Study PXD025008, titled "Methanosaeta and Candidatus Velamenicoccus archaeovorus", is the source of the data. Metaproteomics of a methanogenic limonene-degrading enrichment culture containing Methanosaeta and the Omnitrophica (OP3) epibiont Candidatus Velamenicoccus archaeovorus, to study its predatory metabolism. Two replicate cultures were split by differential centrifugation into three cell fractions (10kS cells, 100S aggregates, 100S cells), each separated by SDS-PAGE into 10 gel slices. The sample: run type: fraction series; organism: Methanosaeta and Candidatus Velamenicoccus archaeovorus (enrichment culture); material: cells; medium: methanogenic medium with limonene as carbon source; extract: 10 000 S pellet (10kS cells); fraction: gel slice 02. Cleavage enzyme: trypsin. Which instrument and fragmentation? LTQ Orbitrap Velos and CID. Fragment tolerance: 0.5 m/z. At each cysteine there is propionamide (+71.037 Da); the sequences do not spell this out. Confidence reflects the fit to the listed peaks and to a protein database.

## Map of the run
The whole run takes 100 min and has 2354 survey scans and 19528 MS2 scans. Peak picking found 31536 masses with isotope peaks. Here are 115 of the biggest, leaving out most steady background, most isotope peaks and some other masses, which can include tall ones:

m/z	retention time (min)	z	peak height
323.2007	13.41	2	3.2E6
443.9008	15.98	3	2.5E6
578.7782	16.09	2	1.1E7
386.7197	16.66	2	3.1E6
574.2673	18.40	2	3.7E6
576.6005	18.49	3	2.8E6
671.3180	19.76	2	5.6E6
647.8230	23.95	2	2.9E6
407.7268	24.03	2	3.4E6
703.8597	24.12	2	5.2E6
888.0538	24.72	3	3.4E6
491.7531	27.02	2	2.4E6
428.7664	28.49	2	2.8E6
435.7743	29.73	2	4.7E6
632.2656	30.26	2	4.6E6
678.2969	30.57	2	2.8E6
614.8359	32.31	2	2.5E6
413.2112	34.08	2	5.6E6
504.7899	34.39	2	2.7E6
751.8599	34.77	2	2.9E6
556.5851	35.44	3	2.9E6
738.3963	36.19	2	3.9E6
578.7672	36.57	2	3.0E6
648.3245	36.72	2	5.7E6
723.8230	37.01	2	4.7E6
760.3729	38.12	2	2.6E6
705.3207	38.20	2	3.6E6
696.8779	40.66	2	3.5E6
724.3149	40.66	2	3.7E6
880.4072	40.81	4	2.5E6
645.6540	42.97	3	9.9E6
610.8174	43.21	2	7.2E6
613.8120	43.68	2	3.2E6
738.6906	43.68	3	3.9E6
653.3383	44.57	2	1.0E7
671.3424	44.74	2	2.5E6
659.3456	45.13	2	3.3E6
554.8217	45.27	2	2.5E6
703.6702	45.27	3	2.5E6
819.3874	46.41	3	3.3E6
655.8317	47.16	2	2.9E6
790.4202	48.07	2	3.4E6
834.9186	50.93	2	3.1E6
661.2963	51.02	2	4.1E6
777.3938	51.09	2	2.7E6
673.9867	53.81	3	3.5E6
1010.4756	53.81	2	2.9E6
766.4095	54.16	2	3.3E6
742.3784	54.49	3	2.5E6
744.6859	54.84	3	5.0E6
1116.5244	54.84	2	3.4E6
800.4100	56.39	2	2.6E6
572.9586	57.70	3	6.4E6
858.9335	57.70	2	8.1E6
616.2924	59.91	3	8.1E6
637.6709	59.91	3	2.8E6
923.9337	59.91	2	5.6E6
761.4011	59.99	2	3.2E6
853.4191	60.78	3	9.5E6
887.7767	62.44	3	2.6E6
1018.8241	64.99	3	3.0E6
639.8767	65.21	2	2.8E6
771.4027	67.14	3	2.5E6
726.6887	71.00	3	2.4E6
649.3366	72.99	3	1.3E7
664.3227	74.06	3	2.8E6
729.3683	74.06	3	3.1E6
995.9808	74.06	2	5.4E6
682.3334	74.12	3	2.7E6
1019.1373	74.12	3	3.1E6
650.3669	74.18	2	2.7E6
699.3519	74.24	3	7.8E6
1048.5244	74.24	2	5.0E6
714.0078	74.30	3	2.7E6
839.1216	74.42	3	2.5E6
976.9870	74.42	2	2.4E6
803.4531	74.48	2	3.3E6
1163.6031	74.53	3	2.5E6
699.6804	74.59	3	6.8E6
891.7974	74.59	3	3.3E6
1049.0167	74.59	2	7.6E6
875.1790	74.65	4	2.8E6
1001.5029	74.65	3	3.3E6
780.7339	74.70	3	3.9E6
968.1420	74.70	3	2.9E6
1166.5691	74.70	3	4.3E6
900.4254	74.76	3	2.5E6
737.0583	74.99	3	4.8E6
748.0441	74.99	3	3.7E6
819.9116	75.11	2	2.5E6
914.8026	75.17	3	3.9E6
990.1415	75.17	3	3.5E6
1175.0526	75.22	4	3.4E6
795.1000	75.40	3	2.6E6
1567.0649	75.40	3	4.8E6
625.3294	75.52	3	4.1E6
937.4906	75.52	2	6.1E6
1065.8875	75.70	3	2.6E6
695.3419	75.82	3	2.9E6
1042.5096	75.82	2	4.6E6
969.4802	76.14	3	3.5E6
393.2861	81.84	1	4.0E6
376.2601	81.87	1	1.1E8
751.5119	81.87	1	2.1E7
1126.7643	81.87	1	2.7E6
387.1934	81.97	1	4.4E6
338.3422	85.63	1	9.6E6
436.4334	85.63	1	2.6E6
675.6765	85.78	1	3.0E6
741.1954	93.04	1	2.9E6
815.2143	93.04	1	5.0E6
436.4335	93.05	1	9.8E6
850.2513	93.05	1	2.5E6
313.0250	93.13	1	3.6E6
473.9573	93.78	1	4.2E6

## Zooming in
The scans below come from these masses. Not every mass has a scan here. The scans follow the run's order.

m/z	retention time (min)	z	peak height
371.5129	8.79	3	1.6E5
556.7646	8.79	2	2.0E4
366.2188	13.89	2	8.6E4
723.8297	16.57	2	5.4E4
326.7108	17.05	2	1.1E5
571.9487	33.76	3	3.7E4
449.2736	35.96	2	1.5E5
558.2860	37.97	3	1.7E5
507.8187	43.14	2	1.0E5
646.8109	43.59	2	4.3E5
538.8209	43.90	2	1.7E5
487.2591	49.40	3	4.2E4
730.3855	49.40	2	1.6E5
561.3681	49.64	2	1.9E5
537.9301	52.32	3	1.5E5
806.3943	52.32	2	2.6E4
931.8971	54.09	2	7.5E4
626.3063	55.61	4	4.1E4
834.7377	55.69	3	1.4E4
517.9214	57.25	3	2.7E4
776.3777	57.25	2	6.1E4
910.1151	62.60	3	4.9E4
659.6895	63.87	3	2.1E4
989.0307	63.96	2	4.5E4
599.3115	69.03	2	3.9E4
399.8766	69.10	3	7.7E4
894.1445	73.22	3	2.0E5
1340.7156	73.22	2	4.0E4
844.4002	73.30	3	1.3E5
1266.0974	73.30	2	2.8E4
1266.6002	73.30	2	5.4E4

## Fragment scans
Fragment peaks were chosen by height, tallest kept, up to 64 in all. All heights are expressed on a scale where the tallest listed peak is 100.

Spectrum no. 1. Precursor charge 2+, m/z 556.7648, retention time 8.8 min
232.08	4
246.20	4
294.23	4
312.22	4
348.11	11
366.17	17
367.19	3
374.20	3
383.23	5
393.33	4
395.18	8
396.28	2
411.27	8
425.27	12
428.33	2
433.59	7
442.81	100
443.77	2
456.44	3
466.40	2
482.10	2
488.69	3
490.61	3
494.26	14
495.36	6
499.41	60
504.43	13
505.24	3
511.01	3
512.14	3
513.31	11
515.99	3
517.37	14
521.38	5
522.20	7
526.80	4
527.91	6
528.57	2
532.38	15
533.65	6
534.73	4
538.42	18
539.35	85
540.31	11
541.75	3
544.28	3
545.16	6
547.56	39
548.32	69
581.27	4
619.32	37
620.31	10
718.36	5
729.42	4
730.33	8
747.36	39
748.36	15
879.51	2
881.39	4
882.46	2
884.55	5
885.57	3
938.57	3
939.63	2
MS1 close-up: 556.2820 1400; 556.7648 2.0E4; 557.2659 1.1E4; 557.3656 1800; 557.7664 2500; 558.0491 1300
Interpreted peaks:
- y2+ +GR, 232.08
- y3+ +Y, 395.18
- y4+ +H, 532.38
- y5+ +S, 619.32
- y6+ +Q, 747.36
- y6++, 374.20
- y7++ +H, 442.81
- y8++ +I, 499.41
- b3+ +DIH, 366.17
- b4+ +Q, 494.26
- b5+ +S, 581.27
- b6+ +H, 718.36
- b7+ +Y, 881.39
- b8+ +G, 938.57
- y6-H2O+, 729.42
- y6-NH3+, 730.33
- b3-H2O+, 348.11
- prec-H2O++, 547.56
- b3+ iso1, 367.19
- y3+ iso1, 396.28
- b4+ iso1, 495.36
- y5+ iso1, 620.31
- y6+ iso1, 748.36
- b7+ iso1, 882.46
- b8+ iso1, 939.63
Likeliest peptide: DIHQSHYGR
P(correct): 99%

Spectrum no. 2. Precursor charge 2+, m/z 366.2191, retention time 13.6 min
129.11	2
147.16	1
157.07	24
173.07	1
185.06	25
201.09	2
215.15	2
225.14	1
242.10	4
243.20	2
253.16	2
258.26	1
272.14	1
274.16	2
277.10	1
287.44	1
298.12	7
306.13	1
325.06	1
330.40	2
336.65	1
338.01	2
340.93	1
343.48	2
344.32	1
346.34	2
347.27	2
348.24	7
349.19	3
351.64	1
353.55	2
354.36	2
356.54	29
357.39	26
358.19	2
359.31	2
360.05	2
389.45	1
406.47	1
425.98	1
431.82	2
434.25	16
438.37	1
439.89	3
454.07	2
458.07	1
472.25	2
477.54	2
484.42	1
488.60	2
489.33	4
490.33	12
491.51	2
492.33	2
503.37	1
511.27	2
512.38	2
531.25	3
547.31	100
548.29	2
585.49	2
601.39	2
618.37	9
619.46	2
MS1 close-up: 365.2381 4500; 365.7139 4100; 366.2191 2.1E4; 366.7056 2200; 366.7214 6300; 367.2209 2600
Interpreted peaks: none made
Likeliest peptide: unknown

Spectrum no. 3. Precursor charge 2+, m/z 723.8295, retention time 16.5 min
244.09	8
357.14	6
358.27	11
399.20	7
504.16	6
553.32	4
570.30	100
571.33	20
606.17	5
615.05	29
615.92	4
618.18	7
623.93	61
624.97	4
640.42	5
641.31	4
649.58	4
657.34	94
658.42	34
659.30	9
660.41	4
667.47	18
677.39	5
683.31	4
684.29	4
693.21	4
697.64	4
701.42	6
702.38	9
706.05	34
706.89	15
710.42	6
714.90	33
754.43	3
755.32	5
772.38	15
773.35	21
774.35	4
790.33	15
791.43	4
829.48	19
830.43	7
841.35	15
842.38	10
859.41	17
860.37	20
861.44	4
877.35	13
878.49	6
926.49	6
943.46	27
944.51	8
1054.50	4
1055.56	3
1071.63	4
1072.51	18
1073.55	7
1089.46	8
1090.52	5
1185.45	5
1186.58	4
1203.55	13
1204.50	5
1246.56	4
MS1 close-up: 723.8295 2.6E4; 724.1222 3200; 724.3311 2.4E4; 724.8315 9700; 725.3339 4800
Interpreted peaks:
- y2+ +PK, 244.09
- y3+ +N, 358.27
- y5+ +PD, 570.30
- y6+ +S, 657.34
- y8+ +TA, 829.48
- y9+ +N, 943.46
- y10+ +E, 1072.51
- y11+ +C, 1246.56
- y11++, 623.93
- y12++ +S, 667.47
- b4+, 504.16
- b5+ +N, 618.18
- b7+ +TA, 790.33
- b8+ +S, 877.35
- b10+ +PD, 1089.46
- b11+ +N, 1203.55
- y5-NH3+, 553.32
- y7-H2O+, 710.42
- y9-NH3+, 926.49
- y10-H2O+, 1054.50
- b3-H2O+, 357.14
- b6-H2O+, 701.42
- b6-NH3+, 702.38
- b7-H2O+, 772.38
- b7-NH3+, 773.35
- b8-H2O+, 859.41
- b8-NH3+, 860.37
- b11-H2O+, 1185.45
- prec-H2O++, 714.90
- y5+ iso1, 571.33
- y6+ iso1, 658.42
- b7-NH3+ iso1, 774.35
- b7+ iso1, 791.43
- y8+ iso1, 830.43
- b8-NH3+ iso1, 861.44
- b8+ iso1, 878.49
- y9+ iso1, 944.51
- y10+ iso1, 1073.55
- b10+ iso1, 1090.52
- b11+ iso1, 1204.50
Likeliest peptide: ISCENTASPDNPK
P(correct): 99%

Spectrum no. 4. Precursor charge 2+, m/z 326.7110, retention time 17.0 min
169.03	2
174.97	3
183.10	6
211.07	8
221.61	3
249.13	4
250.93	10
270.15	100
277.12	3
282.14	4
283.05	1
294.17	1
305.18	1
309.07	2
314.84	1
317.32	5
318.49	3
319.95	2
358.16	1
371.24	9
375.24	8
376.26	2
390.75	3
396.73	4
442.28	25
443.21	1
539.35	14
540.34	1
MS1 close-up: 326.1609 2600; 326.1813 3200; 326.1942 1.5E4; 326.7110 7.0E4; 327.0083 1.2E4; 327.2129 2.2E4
Interpreted peaks: none made
Likeliest peptide: no confident match

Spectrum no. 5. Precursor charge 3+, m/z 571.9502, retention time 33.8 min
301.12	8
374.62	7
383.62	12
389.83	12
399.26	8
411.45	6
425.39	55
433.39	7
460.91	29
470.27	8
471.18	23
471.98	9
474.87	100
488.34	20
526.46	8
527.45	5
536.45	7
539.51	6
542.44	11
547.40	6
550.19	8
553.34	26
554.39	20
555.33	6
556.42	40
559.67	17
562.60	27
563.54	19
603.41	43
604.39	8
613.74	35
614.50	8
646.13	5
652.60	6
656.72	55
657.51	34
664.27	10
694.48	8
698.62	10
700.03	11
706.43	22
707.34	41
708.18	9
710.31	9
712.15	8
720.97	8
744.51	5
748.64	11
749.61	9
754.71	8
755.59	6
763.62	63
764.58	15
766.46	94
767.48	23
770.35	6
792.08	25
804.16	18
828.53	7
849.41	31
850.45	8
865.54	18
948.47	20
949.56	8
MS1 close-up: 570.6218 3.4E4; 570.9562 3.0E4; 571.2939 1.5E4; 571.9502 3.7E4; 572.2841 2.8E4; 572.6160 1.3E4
Interpreted peaks:
- y4+, 488.34
- y5+ +D, 603.41
- y6+ +Y, 766.46
- y7+ +V, 865.54
- y7++, 433.39
- b2+ +YH, 301.12
- b6+, 707.34
- b7++ +A, 389.83
- b8+ +A, 849.41
- b8++, 425.39
- b9+ +V, 948.47
- b9++, 474.87
- b10++ +Y, 556.42
- b11++ +D, 613.74
- b12++ +T, 664.27
- b13++ +L, 720.97
- b14++ +V, 770.35
- y4-H2O+, 470.27
- b10-H2O++, 547.40
- y5+ iso1, 604.39
- b6+ iso1, 708.18
- y6+ iso1, 767.48
- b8+ iso1, 850.45
- b9+ iso1, 949.56
Likeliest peptide: YHPHGDAAVYDTLVR
P(correct): 99%

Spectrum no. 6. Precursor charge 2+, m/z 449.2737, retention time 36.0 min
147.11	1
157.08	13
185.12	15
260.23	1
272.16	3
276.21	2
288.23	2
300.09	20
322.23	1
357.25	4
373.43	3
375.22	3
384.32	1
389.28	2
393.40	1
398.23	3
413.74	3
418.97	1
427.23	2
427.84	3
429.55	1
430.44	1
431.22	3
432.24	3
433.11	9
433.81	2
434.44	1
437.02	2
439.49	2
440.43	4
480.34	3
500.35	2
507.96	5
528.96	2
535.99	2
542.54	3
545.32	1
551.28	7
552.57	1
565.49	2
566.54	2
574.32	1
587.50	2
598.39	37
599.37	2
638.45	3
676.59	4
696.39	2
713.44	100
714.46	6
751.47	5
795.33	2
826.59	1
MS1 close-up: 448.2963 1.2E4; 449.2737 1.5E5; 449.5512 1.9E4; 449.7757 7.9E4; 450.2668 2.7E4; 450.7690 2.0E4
Interpreted peaks:
- y3+ +ILK, 373.43
- y5+ +PQ, 598.39
- y6+ +D, 713.44
- y6++, 357.25
- y7++ +L, 413.74
- b2+ +AL, 185.12
- b3+ +D, 300.09
- b6+ +PQI, 638.45
- b7+ +L, 751.47
- a2+, 157.08
- a3+, 272.16
- prec-H2O++, 440.43
- y5+ iso1, 599.37
- y6+ iso1, 714.46
Likeliest peptide: ALDPQILK
P(correct): 99%

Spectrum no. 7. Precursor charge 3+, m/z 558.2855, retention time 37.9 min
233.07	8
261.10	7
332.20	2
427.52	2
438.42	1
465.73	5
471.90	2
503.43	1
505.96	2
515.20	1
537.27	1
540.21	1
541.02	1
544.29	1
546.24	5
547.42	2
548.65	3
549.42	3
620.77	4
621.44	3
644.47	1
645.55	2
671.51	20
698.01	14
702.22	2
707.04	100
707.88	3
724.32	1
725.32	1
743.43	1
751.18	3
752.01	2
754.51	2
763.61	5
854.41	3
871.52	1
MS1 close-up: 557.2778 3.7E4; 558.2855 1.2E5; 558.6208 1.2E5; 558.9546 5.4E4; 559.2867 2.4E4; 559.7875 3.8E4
Interpreted peaks:
- y7+, 854.41
- y10++ +ETR, 620.77
- y11++ +T, 671.51
- y12++ +A, 707.04
- y13++ +L, 763.61
- b2+ +FL, 261.10
- a2+, 233.07
- y12-H2O++ or b12-NH3++, 698.01
Likeliest peptide: FLATETRPYFQGSR
P(correct): 99%

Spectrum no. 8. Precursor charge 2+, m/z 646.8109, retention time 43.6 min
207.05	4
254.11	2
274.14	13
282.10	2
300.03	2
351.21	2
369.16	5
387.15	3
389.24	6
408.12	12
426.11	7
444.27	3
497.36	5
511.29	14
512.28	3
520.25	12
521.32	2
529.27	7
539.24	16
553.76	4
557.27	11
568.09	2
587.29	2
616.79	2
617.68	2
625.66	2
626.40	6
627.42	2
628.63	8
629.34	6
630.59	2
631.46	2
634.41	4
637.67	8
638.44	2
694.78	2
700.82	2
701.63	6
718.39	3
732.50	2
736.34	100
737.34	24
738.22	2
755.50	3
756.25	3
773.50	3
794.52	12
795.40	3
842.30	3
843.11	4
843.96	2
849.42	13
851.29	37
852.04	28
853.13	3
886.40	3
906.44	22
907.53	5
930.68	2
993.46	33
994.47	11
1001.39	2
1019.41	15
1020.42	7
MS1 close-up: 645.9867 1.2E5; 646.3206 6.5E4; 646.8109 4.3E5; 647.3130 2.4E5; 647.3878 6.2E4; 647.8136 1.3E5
Interpreted peaks:
- y2+ +VR, 274.14
- y3+ +D, 389.24
- y4+ +M, 520.25
- y6+ +SE, 736.34
- y7+ +I, 849.42
- y8+ +G, 906.44
- y9+ +S, 993.46
- y9++, 497.36
- y10++ +I, 553.76
- b3+ +EGI, 300.03
- b4+ +S, 387.15
- b5+ +G, 444.27
- b6+ +I, 557.27
- b8+ +SE, 773.50
- b10+ +MD, 1019.41
- y6-H2O+, 718.39
- b3-H2O+, 282.10
- b4-H2O+, 369.16
- b5-H2O+, 426.11
- b6-H2O+, 539.24
- b7-H2O+, 626.40
- b9-H2O+, 886.40
- b10-H2O+, 1001.39
- a6+, 529.27
- y4+ iso1, 521.32
- b7-H2O+ iso1, 627.42
- y6+ iso1, 737.34
- y8+ iso1, 907.53
- y9+ iso1, 994.47
- b10+ iso1, 1020.42
Likeliest peptide: EGISGISEMDVR
P(correct): 99%

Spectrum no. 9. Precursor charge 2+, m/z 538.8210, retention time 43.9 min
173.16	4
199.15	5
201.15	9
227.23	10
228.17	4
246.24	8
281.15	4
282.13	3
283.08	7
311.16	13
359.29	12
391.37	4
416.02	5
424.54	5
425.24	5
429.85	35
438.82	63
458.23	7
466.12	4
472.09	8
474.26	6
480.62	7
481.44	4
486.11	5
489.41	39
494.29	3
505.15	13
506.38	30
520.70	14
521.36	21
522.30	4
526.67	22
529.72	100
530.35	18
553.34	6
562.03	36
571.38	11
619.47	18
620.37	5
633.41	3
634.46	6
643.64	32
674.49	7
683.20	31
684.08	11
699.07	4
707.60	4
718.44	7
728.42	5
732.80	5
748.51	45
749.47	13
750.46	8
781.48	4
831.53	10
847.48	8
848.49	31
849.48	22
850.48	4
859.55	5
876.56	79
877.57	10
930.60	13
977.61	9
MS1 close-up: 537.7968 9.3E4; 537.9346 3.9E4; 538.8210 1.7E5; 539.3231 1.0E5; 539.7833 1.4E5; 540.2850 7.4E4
Interpreted peaks:
- y2+ +VK, 246.24
- y3+ +I, 359.29
- y4+ +F, 506.38
- y5+ +L, 619.47
- y6+ +E, 748.51
- y7+ +Q, 876.56
- y7++, 438.82
- y8+ +T, 977.61
- y8++, 489.41
- b2+ +VT, 201.15
- b4+ +QE, 458.23
- b5+ +L, 571.38
- b6+ +F, 718.44
- b7+ +I, 831.53
- b8+ +V, 930.60
- y7-NH3+, 859.55
- b3-H2O+, 311.16
- b5-H2O+, 553.34
- a2+, 173.16
- prec-H2O++, 529.72
- y5+ iso1, 620.37
- y6+ iso1, 749.47
- y7+ iso1, 877.57
Likeliest peptide: VTQELFIVK
P(correct): 99%

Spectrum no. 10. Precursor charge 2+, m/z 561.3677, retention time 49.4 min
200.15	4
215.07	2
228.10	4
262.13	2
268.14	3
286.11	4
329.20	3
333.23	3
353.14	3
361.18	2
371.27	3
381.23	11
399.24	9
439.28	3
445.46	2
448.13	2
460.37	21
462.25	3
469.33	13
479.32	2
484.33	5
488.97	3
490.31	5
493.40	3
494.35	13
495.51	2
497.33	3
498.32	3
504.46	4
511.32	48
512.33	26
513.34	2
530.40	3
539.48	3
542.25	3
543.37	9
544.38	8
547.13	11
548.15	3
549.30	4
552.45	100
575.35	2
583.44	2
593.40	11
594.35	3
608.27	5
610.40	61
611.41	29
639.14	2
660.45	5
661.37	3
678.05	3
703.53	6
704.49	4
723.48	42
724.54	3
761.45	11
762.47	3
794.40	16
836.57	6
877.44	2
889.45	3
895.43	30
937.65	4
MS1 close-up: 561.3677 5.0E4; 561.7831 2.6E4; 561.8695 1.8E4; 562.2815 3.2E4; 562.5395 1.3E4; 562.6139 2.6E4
Interpreted peaks:
- y5+, 511.32
- y6+ +V, 610.40
- y7+ +I, 723.48
- y8+ +L, 836.57
- y9+ +T, 937.65
- y9++, 469.33
- b3+ +LAT, 286.11
- b4+ +L, 399.24
- y9-H2O++, 460.37
- b3-H2O+, 268.14
- b4-H2O+, 381.23
- b5-H2O+, 494.35
- a4+, 371.27
- a5+, 484.33
- a6+, 583.44
- b6-H2O+ or y6-NH3+, 593.40
- prec-H2O++, 552.45
- b5-H2O+ iso1, 495.51
- y7+ iso1, 724.54
Likeliest peptide: LATLIVPPGIK
P(correct): 99%

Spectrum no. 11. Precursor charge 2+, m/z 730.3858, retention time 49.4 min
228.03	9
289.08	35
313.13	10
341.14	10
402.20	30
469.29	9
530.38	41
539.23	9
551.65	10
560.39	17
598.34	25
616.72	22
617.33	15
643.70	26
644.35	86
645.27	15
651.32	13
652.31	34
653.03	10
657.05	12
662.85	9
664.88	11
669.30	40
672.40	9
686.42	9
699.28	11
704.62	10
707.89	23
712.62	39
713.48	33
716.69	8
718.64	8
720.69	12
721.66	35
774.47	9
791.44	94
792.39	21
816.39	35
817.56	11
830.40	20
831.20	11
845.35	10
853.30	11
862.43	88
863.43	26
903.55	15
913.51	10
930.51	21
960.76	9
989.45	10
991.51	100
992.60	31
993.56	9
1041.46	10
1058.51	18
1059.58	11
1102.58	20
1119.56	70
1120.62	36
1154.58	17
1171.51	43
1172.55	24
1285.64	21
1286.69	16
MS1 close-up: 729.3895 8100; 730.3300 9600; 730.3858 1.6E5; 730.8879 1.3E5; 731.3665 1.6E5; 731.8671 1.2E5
Interpreted peaks:
- y2+ +NR, 289.08
- y3+ +I, 402.20
- y4+ +Q, 530.38
- y5+ +N, 644.35
- y6+ +F, 791.44
- y7+ +A, 862.43
- y8+ +E, 991.51
- y9+ +Q, 1119.56
- y9++, 560.39
- y10++ +I, 616.72
- b3+ +GVA, 228.03
- b4+ +I, 341.14
- b5+ +Q, 469.29
- b6+ +E, 598.34
- b7+ +A, 669.30
- b8+ +F, 816.39
- b9+ +N, 930.51
- b10+ +Q, 1058.51
- b11+ +I, 1171.51
- b12+ +N, 1285.64
- b7-H2O+, 651.32
- b9-NH3+, 913.51
- b10-NH3+, 1041.46
- b11-NH3+, 1154.58
- a4+, 313.13
- y11++ or b7-NH3+, 652.31
- prec-H2O++, 721.66
- y5+ iso1, 645.27
- y6+ iso1, 792.39
- b8+ iso1, 817.56
- y7+ iso1, 863.43
- y8+ iso1, 992.60
- b10+ iso1, 1059.58
- y9+ iso1, 1120.62
- b11+ iso1, 1172.55
Likeliest peptide: GVAIQEAFNQINR
P(correct): 99%

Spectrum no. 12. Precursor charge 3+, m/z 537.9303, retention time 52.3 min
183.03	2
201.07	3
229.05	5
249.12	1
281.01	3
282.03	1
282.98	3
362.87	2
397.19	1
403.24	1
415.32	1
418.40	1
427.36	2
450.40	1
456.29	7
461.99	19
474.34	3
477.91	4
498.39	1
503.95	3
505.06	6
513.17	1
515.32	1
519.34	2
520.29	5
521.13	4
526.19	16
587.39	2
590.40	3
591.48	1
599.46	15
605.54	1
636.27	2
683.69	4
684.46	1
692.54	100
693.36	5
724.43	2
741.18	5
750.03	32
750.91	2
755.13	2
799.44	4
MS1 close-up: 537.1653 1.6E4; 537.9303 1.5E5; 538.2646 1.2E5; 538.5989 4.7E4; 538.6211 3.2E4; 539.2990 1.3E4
Interpreted peaks:
- y4+, 474.34
- y5+ +L, 587.39
- y6++ +H, 362.87
- y7++ +E, 427.36
- y8++ +T, 477.91
- y10++ +EN, 599.46
- y11++ +W, 692.54
- y11+++, 461.99
- y12++ +D, 750.03
- b2+ +LD, 229.05
- a2+, 201.07
- b4-H2O+ or y9-H2O++, 526.19
Likeliest peptide: LDWENTEHLALDR
P(correct): 99%

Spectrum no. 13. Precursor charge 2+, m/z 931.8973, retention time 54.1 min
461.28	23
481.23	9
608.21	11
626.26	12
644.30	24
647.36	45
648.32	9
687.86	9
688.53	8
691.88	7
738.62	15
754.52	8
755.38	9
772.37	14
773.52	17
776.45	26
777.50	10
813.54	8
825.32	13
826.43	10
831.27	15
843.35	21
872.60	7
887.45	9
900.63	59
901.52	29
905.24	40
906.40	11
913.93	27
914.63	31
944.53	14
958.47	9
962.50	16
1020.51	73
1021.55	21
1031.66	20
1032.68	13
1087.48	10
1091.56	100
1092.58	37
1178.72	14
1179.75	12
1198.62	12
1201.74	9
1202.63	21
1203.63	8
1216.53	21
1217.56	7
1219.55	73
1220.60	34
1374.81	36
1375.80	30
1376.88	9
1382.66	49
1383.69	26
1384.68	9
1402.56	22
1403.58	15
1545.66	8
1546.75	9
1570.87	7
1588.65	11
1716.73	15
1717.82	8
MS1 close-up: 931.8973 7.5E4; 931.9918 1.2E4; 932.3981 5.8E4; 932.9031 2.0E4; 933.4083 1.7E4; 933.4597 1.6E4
Interpreted peaks:
- y3+ +WQK, 461.28
- y4+ +W, 647.36
- y5+ +E, 776.45
- y7+ +DE, 1020.51
- y8+ +A, 1091.56
- y9+ +Q, 1219.55
- y10+ +Y, 1382.66
- y10++, 691.88
- y11+ +Y, 1545.66
- y11++, 773.52
- b4+, 481.23
- b5+ +Y, 644.30
- b6+ +Q, 772.37
- b7+ +A, 843.35
- b8+ +D, 958.47
- b9+ +E, 1087.48
- b10+ +E, 1216.53
- b11+ +W, 1402.56
- b12+ +W, 1588.65
- b13+ +Q, 1716.73
- y6-H2O+, 887.45
- y13-H2O++, 872.60
- b5-H2O+, 626.26
- b6-H2O+, 754.52
- b6-NH3+, 755.38
- b7-H2O+, 825.32
- y4+ iso1, 648.32
- y5+ iso1, 777.50
- y7+ iso1, 1021.55
- y8+ iso1, 1092.58
- b10+ iso1, 1217.56
- y9+ iso1, 1220.60
- y10+ iso1, 1383.69
- b11+ iso1, 1403.58
- y11+ iso1, 1546.75
- b13+ iso1, 1717.82
Likeliest peptide: TTDYYQADEEWWQK
P(correct): 99%

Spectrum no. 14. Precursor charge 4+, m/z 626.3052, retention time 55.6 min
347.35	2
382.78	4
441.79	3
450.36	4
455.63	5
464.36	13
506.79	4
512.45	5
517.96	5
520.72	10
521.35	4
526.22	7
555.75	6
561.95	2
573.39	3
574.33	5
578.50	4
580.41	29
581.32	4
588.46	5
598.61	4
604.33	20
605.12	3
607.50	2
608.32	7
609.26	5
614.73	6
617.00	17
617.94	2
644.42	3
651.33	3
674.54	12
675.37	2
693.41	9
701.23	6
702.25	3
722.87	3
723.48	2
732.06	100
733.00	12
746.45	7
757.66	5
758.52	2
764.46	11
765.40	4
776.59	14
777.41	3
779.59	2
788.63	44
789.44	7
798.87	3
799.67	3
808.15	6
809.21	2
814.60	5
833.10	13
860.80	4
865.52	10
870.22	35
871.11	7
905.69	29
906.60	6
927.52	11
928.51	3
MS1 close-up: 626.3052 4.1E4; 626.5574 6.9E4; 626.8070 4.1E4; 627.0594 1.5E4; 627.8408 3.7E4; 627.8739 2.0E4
Interpreted peaks:
- y11++, 617.00
- y12++ +D, 674.54
- y13++ +D, 732.06
- y14++ +L, 788.63
- y15++ +Y, 870.22
- y16++ +A, 905.69
- y16+++, 604.33
- b5+, 580.41
- b6+ +I, 693.41
- b7+ +A, 764.46
- b8+ +Y, 927.52
- b8++, 464.36
- b5+ iso1, 581.32
- b7+ iso1, 765.40
- b8+ iso1, 928.51
Likeliest peptide: EHNQAIAYLDDGTMVVVEDARR
P(correct): 99%

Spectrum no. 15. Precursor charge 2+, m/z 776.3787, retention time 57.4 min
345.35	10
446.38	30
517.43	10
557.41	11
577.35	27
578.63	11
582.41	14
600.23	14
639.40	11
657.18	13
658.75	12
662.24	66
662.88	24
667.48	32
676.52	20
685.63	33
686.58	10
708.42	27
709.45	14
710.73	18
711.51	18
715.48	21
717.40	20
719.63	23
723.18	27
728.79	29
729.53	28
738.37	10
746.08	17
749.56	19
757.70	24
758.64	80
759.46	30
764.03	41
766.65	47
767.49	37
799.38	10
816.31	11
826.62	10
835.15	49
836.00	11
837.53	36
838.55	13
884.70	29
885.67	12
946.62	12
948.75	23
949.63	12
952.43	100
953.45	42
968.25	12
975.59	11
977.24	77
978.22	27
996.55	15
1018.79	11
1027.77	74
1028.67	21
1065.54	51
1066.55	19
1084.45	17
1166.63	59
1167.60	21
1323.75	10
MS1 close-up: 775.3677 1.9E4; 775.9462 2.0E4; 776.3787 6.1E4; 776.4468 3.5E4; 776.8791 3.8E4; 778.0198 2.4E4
Interpreted peaks:
- y3+ +AVR, 345.35
- y4+ +T, 446.38
- y5+ +M, 577.35
- y6+ +M, 708.42
- y7+ +E, 837.53
- y8+ +D, 952.43
- y9+ +L, 1065.54
- y10+ +T, 1166.63
- y12++ +GQ, 676.52
- b7+, 715.48
- b9+ +EM, 975.59
- b6-H2O+, 582.41
- y6+ iso1, 709.45
- y7+ iso1, 838.55
- y8+ iso1, 953.45
- y9+ iso1, 1066.55
- y10+ iso1, 1167.60
Likeliest peptide: LSGQTLDEMMTAVR
P(correct): 99%

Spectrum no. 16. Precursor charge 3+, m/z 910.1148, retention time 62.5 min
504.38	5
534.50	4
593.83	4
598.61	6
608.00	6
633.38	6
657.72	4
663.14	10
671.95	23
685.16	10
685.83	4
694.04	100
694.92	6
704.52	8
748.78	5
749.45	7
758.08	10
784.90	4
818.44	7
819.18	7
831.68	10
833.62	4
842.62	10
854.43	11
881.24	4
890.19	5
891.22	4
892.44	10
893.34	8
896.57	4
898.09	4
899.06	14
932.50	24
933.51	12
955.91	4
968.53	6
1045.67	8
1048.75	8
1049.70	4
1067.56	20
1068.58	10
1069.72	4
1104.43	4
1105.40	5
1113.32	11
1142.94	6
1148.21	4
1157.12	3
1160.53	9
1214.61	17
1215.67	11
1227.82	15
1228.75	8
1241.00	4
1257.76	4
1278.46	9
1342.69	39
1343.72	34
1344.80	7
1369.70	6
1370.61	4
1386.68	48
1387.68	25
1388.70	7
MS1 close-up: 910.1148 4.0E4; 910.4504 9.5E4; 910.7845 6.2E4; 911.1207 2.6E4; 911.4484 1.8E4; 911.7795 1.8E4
Interpreted peaks:
- y4+, 504.38
- y5+ +E, 633.38
- y7+ +NA, 818.44
- y8+ +N, 932.50
- y9+ +I, 1045.67
- y10+ +D, 1160.53
- y12+ +PE, 1386.68
- y12++, 694.04
- y13++ +Q, 758.08
- y14++ +F, 831.68
- b8+, 854.43
- b9+ +N, 968.53
- b10+ +V, 1067.56
- b11+ +F, 1214.61
- b11++, 608.00
- b12+ +Q, 1342.69
- b12++, 671.95
- b14++ +PE, 784.90
- b15++ +D, 842.62
- b16++ +I, 899.06
- b17++ +N, 955.91
- b19++ +NA, 1048.75
- b20++ +E, 1113.32
- y8+ iso1, 933.51
- b10+ iso1, 1068.58
- b11+ iso1, 1215.67
- b12+ iso1, 1343.72
- y12+ iso1, 1387.68
Likeliest peptide: TFALNHGLNVFQPEDINNAESLER
P(correct): 99%

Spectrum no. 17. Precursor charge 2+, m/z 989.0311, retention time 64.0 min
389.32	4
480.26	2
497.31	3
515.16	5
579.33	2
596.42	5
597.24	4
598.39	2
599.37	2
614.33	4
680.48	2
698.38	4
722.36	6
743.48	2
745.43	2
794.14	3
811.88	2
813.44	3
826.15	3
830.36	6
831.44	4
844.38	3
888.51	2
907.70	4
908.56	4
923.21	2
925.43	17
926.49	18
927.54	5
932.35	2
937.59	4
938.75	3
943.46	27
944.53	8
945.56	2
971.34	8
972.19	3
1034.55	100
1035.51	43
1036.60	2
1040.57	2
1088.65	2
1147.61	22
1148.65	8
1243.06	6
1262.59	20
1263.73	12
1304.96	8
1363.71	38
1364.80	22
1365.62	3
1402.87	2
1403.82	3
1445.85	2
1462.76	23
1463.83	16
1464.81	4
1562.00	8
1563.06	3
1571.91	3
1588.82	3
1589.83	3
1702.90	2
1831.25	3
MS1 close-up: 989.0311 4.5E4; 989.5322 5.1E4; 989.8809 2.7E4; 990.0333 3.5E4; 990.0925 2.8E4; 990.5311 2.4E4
Interpreted peaks:
- y3+ +IEK, 389.32
- y6+ +FSV, 722.36
- y8+ +SQ, 937.59
- y9+ +P, 1034.55
- y10+ +I, 1147.61
- y11+ +D, 1262.59
- y12+ +T, 1363.71
- y13+ +V, 1462.76
- y14+ +V, 1562.00
- b5+, 515.16
- b6+ +V, 614.33
- b8+ +TD, 830.36
- b9+ +I, 943.46
- b10+ +P, 1040.57
- b15+, 1588.82
- y13-NH3+, 1445.85
- b5-H2O+, 497.31
- b6-H2O+, 596.42
- b7-NH3+, 698.38
- b8-NH3+, 813.44
- b9-H2O+, 925.43
- b9-NH3+, 926.49
- b15-NH3+, 1571.91
- b8+ iso1, 831.44
- b9-NH3+ iso1, 927.54
- y8+ iso1, 938.75
- b9+ iso1, 944.53
- y9+ iso1, 1035.51
- y10+ iso1, 1148.65
- y11+ iso1, 1263.73
- y12+ iso1, 1364.80
- y13+ iso1, 1463.83
- y14+ iso1, 1563.06
- b15+ iso1, 1589.83
Likeliest peptide: TNSLVVTDIPSQFSVIEK
P(correct): 99%

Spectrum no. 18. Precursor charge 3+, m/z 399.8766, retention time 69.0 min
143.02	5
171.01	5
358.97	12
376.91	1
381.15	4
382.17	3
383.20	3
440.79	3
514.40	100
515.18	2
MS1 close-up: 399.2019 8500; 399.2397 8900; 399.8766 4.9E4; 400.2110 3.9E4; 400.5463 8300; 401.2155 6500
Interpreted peaks:
- y6++, 383.20
- y7++ +D, 440.79
- y8++ +F, 514.40
- y9+++ +L, 381.15
- b2+ +GL, 171.01
- a2+, 143.02
Likeliest peptide: GLFDFLDDKK
P(correct): 90%

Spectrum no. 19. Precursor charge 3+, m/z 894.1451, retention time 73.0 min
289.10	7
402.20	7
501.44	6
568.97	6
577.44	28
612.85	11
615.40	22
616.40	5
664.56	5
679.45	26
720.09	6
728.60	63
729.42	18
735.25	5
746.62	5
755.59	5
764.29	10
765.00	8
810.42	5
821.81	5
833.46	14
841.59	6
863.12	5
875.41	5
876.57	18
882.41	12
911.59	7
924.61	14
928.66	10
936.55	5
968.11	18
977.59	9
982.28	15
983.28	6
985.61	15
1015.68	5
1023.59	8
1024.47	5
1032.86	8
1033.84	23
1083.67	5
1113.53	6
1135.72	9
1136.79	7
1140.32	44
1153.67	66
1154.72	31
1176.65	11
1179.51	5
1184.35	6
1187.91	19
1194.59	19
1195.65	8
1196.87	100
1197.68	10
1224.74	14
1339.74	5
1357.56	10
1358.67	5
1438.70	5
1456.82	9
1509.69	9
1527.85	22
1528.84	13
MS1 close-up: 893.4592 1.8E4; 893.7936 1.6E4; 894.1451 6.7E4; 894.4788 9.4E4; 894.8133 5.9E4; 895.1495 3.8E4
Interpreted peaks:
- y2+ +NR, 289.10
- y3+ +L, 402.20
- y4+ +V, 501.44
- y5+ +N, 615.40
- y6+ +I, 728.60
- y7+ +L, 841.59
- y8+ +S, 928.66
- y9+ +G, 985.61
- y11+ +PA, 1153.67
- y11++, 577.44
- y12+ +A, 1224.74
- y12++, 612.85
- y17++, 924.61
- y18++ +D, 982.28
- y19++ +T, 1032.86
- y22++ +TTT, 1184.35
- b8+, 833.46
- b11+ +PTY, 1194.59
- b12+ +Y, 1357.56
- b12++, 679.45
- b13+ +V, 1456.82
- b14+ +A, 1527.85
- b14++, 764.29
- b20++, 1033.84
- b22++ +NV, 1140.32
- b23++ +L, 1196.87
- y11-H2O+, 1135.72
- y19-H2O++, 1023.59
- b11-H2O+, 1176.65
- b12-H2O+, 1339.74
- b13-H2O+, 1438.70
- b13-H2O++, 720.09
- b14-H2O+, 1509.69
- b14-H2O++, 755.59
- b19-H2O++, 968.11
- b23-H2O++, 1187.91
- y5+ iso1, 616.40
- y6+ iso1, 729.42
- y11-H2O+ iso1, 1136.79
- y11+ iso1, 1154.72
- b11+ iso1, 1195.65
- b12+ iso1, 1358.67
- b14+ iso1, 1528.84
Likeliest peptide: VTITTTTDPTYYVAPAGSLINVLNR
P(correct): 99%

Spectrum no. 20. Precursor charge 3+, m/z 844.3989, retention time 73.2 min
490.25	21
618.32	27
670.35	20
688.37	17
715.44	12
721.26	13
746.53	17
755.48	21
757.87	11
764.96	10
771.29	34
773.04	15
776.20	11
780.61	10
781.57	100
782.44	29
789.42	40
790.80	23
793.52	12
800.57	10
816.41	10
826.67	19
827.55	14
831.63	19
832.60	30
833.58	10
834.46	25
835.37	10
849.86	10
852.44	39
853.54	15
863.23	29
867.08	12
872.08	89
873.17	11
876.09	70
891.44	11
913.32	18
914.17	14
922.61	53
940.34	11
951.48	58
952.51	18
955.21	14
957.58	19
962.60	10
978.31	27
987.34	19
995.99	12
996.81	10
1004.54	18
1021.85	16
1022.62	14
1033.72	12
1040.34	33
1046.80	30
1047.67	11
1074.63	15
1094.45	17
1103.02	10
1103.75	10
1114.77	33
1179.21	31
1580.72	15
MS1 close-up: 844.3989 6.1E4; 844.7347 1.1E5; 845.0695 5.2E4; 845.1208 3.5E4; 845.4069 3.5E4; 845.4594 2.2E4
Interpreted peaks:
- y3+ +WER, 490.25
- y4+ +Q, 618.32
- y5+ +Y, 781.57
- y6+ +A, 852.44
- y7+ +V, 951.48
- y15++, 872.08
- y16++ +T, 922.61
- y17++ +F, 995.99
- y18++ +T, 1046.80
- y19++ +L, 1103.02
- b5+, 688.37
- b6+ +T, 789.42
- b13++, 755.48
- b14+ +A, 1580.72
- b14++, 790.80
- b16++ +VA, 876.09
- b17++ +Y, 957.58
- b18++ +Q, 1021.85
- b19++ +W, 1114.77
- b20++ +E, 1179.21
- y8-H2O+, 1004.54
- b5-H2O+, 670.35
- b13-H2O++, 746.53
- b15-H2O++, 831.63
- b16-H2O++, 867.08
- y5+ iso1, 782.44
- y6+ iso1, 853.54
- y7+ iso1, 952.51
Likeliest peptide: YYLTFTPFSSSNTAVAYQWER
P(correct): 99%

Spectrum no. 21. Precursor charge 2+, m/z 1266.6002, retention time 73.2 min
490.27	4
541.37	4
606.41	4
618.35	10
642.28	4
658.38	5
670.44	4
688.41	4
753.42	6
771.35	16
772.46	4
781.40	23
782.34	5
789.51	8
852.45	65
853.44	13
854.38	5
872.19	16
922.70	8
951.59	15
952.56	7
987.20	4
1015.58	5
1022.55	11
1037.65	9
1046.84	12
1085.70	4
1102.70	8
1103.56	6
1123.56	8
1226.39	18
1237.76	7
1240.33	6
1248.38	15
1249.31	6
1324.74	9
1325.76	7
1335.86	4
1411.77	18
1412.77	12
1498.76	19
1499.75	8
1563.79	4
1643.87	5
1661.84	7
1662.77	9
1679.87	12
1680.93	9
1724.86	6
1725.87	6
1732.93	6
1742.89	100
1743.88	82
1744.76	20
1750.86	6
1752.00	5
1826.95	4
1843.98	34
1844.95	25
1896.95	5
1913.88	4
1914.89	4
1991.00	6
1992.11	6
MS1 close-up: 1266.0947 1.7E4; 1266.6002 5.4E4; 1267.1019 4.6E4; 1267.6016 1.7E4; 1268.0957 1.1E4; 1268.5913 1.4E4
Interpreted peaks:
- y3+ +WER, 490.27
- y4+ +Q, 618.35
- y5+ +Y, 781.40
- y6+ +A, 852.45
- y7+ +V, 951.59
- y8+ +A, 1022.55
- y9+ +T, 1123.56
- y10+ +N, 1237.76
- y11+ +S, 1324.74
- y12+ +S, 1411.77
- y13+ +S, 1498.76
- y15+ +PF, 1742.89
- y15++, 872.19
- y16+ +T, 1843.98
- y16++, 922.70
- y17+ +F, 1991.00
- y18++ +T, 1046.84
- b4+, 541.37
- b5+ +F, 688.41
- b6+ +T, 789.51
- b15+, 1679.87
- b16+ +A, 1750.86
- b17+ +Y, 1913.88
- y15-H2O+, 1724.86
- y16-NH3+, 1826.95
- y18-H2O++, 1037.65
- b5-H2O+, 670.44
- b6-H2O+, 771.35
- b8-H2O+, 1015.58
- b9-H2O+, 1102.70
- b14-NH3+, 1563.79
- b15-H2O+, 1661.84
- b15-NH3+, 1662.77
- b16-H2O+, 1732.93
- b17-NH3+, 1896.95
- y5+ iso1, 782.34
- y6+ iso1, 853.44
- y7+ iso1, 952.56
- b9-H2O+ iso1, 1103.56
- y11+ iso1, 1325.76
- y12+ iso1, 1412.77
- y13+ iso1, 1499.75
- b15+ iso1, 1680.93
- y15+ iso1, 1743.88
- b16+ iso1, 1752.00
- y16+ iso1, 1844.95
- b17+ iso1, 1914.89
- y17+ iso1, 1992.11
Likeliest peptide: YYLTFTPFSSSNTAVAYQWER selected as M+1
P(correct): 99%

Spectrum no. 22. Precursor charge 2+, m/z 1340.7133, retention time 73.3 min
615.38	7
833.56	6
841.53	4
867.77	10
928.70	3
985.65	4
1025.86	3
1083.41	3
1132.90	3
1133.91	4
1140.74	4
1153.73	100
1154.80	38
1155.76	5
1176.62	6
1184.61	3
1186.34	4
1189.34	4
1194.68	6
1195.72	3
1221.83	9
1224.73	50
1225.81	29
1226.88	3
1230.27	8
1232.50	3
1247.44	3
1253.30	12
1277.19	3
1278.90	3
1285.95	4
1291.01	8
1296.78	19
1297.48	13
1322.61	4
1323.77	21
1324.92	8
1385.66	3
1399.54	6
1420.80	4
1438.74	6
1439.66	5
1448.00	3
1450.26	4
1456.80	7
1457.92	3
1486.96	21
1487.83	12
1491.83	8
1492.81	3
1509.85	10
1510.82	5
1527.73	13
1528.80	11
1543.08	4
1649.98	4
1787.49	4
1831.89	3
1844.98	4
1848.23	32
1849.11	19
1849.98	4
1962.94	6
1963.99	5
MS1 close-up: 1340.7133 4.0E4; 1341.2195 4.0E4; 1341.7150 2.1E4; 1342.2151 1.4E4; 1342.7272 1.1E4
The same neutral mass as scan 19, at another charge and at about the same time. Recurring here: that scan's b13+, b14+, y5+, y7+, y8+, y9+, y11+ and y12+.
Interpreted peaks:
- y5+, 615.38
- y7+ +LI, 841.53
- y8+ +S, 928.70
- y9+ +G, 985.65
- y11+ +PA, 1153.73
- y12+ +A, 1224.73
- y13+ +V, 1323.77
- y14+ +Y, 1486.96
- y15+ +Y, 1649.98
- y17+ +PT, 1848.23
- b8+, 833.56
- b11+ +PTY, 1194.68
- b13+ +YV, 1456.80
- b14+ +A, 1527.73
- b11-H2O+, 1176.62
- b13-H2O+, 1438.74
- b14-H2O+, 1509.85
- y11+ iso1, 1154.80
- b11+ iso1, 1195.72
- y12+ iso1, 1225.81
- y13+ iso1, 1324.92
- b13-H2O+ iso1, 1439.66
- b13+ iso1, 1457.92
- y14+ iso1, 1487.83
- b14+ iso1, 1528.80
- y17+ iso1, 1849.11
Likeliest peptide: VTITTTTDPTYYVAPAGSLINVLNR
P(correct): 99%

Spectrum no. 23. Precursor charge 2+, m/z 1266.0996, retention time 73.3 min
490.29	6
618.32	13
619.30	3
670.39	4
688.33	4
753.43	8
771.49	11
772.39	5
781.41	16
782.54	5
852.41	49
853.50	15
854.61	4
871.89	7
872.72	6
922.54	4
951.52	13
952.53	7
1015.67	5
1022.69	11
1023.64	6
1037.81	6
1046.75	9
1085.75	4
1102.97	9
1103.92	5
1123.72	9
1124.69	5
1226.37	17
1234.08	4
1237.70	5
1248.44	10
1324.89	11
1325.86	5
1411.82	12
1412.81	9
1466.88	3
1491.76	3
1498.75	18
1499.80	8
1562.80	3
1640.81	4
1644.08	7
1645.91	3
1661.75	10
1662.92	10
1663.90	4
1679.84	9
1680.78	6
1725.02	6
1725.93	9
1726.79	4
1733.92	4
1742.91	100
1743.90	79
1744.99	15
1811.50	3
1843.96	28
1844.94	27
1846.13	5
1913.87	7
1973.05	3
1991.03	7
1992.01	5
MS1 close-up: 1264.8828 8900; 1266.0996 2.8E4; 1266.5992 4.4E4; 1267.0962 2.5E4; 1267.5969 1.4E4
Same neutral mass as scan 20, at another charge and at about the same time. Recurring here: scan 20's y4+, y5+, y6+, y7+, y15++, y16++, y18++ and y19++.
Interpreted peaks:
- y3+ +WER, 490.29
- y4+ +Q, 618.32
- y5+ +Y, 781.41
- y6+ +A, 852.41
- y7+ +V, 951.52
- y8+ +A, 1022.69
- y9+ +T, 1123.72
- y10+ +N, 1237.70
- y11+ +S, 1324.89
- y12+ +S, 1411.82
- y13+ +S, 1498.75
- y14+ +F, 1645.91
- y15+ +P, 1742.91
- y15++, 871.89
- y16+ +T, 1843.96
- y16++, 922.54
- y17+ +F, 1991.03
- y18++ +T, 1046.75
- y19++ +L, 1102.97
- b5+, 688.33
- b15+, 1679.84
- b17+ +AY, 1913.87
- y15-H2O+, 1725.02
- y15-NH3+, 1725.93
- y17-H2O+, 1973.05
- b5-H2O+, 670.39
- b6-H2O+, 771.49
- b8-H2O+, 1015.67
- b13-H2O+, 1491.76
- b14-H2O+, 1562.80
- b15-H2O+, 1661.75
- b16-NH3+, 1733.92
- y4+ iso1, 619.30
- y5+ iso1, 782.54
- y6+ iso1, 853.50
- y7+ iso1, 952.53
- y8+ iso1, 1023.64
- y9+ iso1, 1124.69
- y11+ iso1, 1325.86
- y12+ iso1, 1412.81
- y13+ iso1, 1499.80
- b15-H2O+ iso1, 1662.92
- b15+ iso1, 1680.78
- y15-NH3+ iso1, 1726.79
- y15+ iso1, 1743.90
- y16+ iso1, 1844.94
- y17+ iso1, 1992.01
Likeliest peptide: YYLTFTPFSSSNTAVAYQWER
P(correct): 99%

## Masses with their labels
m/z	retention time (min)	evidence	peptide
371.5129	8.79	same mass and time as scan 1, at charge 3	DIHQSHYGR
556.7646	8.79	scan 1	DIHQSHYGR
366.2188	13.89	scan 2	unknown
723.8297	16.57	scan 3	ISCENTASPDNPK
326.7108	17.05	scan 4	unknown
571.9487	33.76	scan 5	YHPHGDAAVYDTLVR
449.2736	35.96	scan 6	ALDPQILK
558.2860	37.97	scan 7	FLATETRPYFQGSR
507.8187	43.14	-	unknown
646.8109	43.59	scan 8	EGISGISEMDVR
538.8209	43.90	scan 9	VTQELFIVK
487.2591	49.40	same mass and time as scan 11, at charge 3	GVAIQEAFNQINR
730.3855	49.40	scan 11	GVAIQEAFNQINR
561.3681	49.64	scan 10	LATLIVPPGIK
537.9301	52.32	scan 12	LDWENTEHLALDR
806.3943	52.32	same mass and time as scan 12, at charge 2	LDWENTEHLALDR
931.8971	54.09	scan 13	TTDYYQADEEWWQK
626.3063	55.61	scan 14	EHNQAIAYLDDGTMVVVEDARR
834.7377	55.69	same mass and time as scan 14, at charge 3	EHNQAIAYLDDGTMVVVEDARR
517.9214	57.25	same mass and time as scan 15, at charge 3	LSGQTLDEMMTAVR
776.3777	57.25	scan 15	LSGQTLDEMMTAVR
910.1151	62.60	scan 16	TFALNHGLNVFQPEDINNAESLER
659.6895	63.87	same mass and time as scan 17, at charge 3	TNSLVVTDIPSQFSVIEK
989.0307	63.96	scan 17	TNSLVVTDIPSQFSVIEK
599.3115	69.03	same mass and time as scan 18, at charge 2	GLFDFLDDKK
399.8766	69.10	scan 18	GLFDFLDDKK
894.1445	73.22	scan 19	VTITTTTDPTYYVAPAGSLINVLNR
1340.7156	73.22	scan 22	VTITTTTDPTYYVAPAGSLINVLNR
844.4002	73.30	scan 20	YYLTFTPFSSSNTAVAYQWER
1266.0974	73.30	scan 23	YYLTFTPFSSSNTAVAYQWER
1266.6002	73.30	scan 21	YYLTFTPFSSSNTAVAYQWER selected as M+1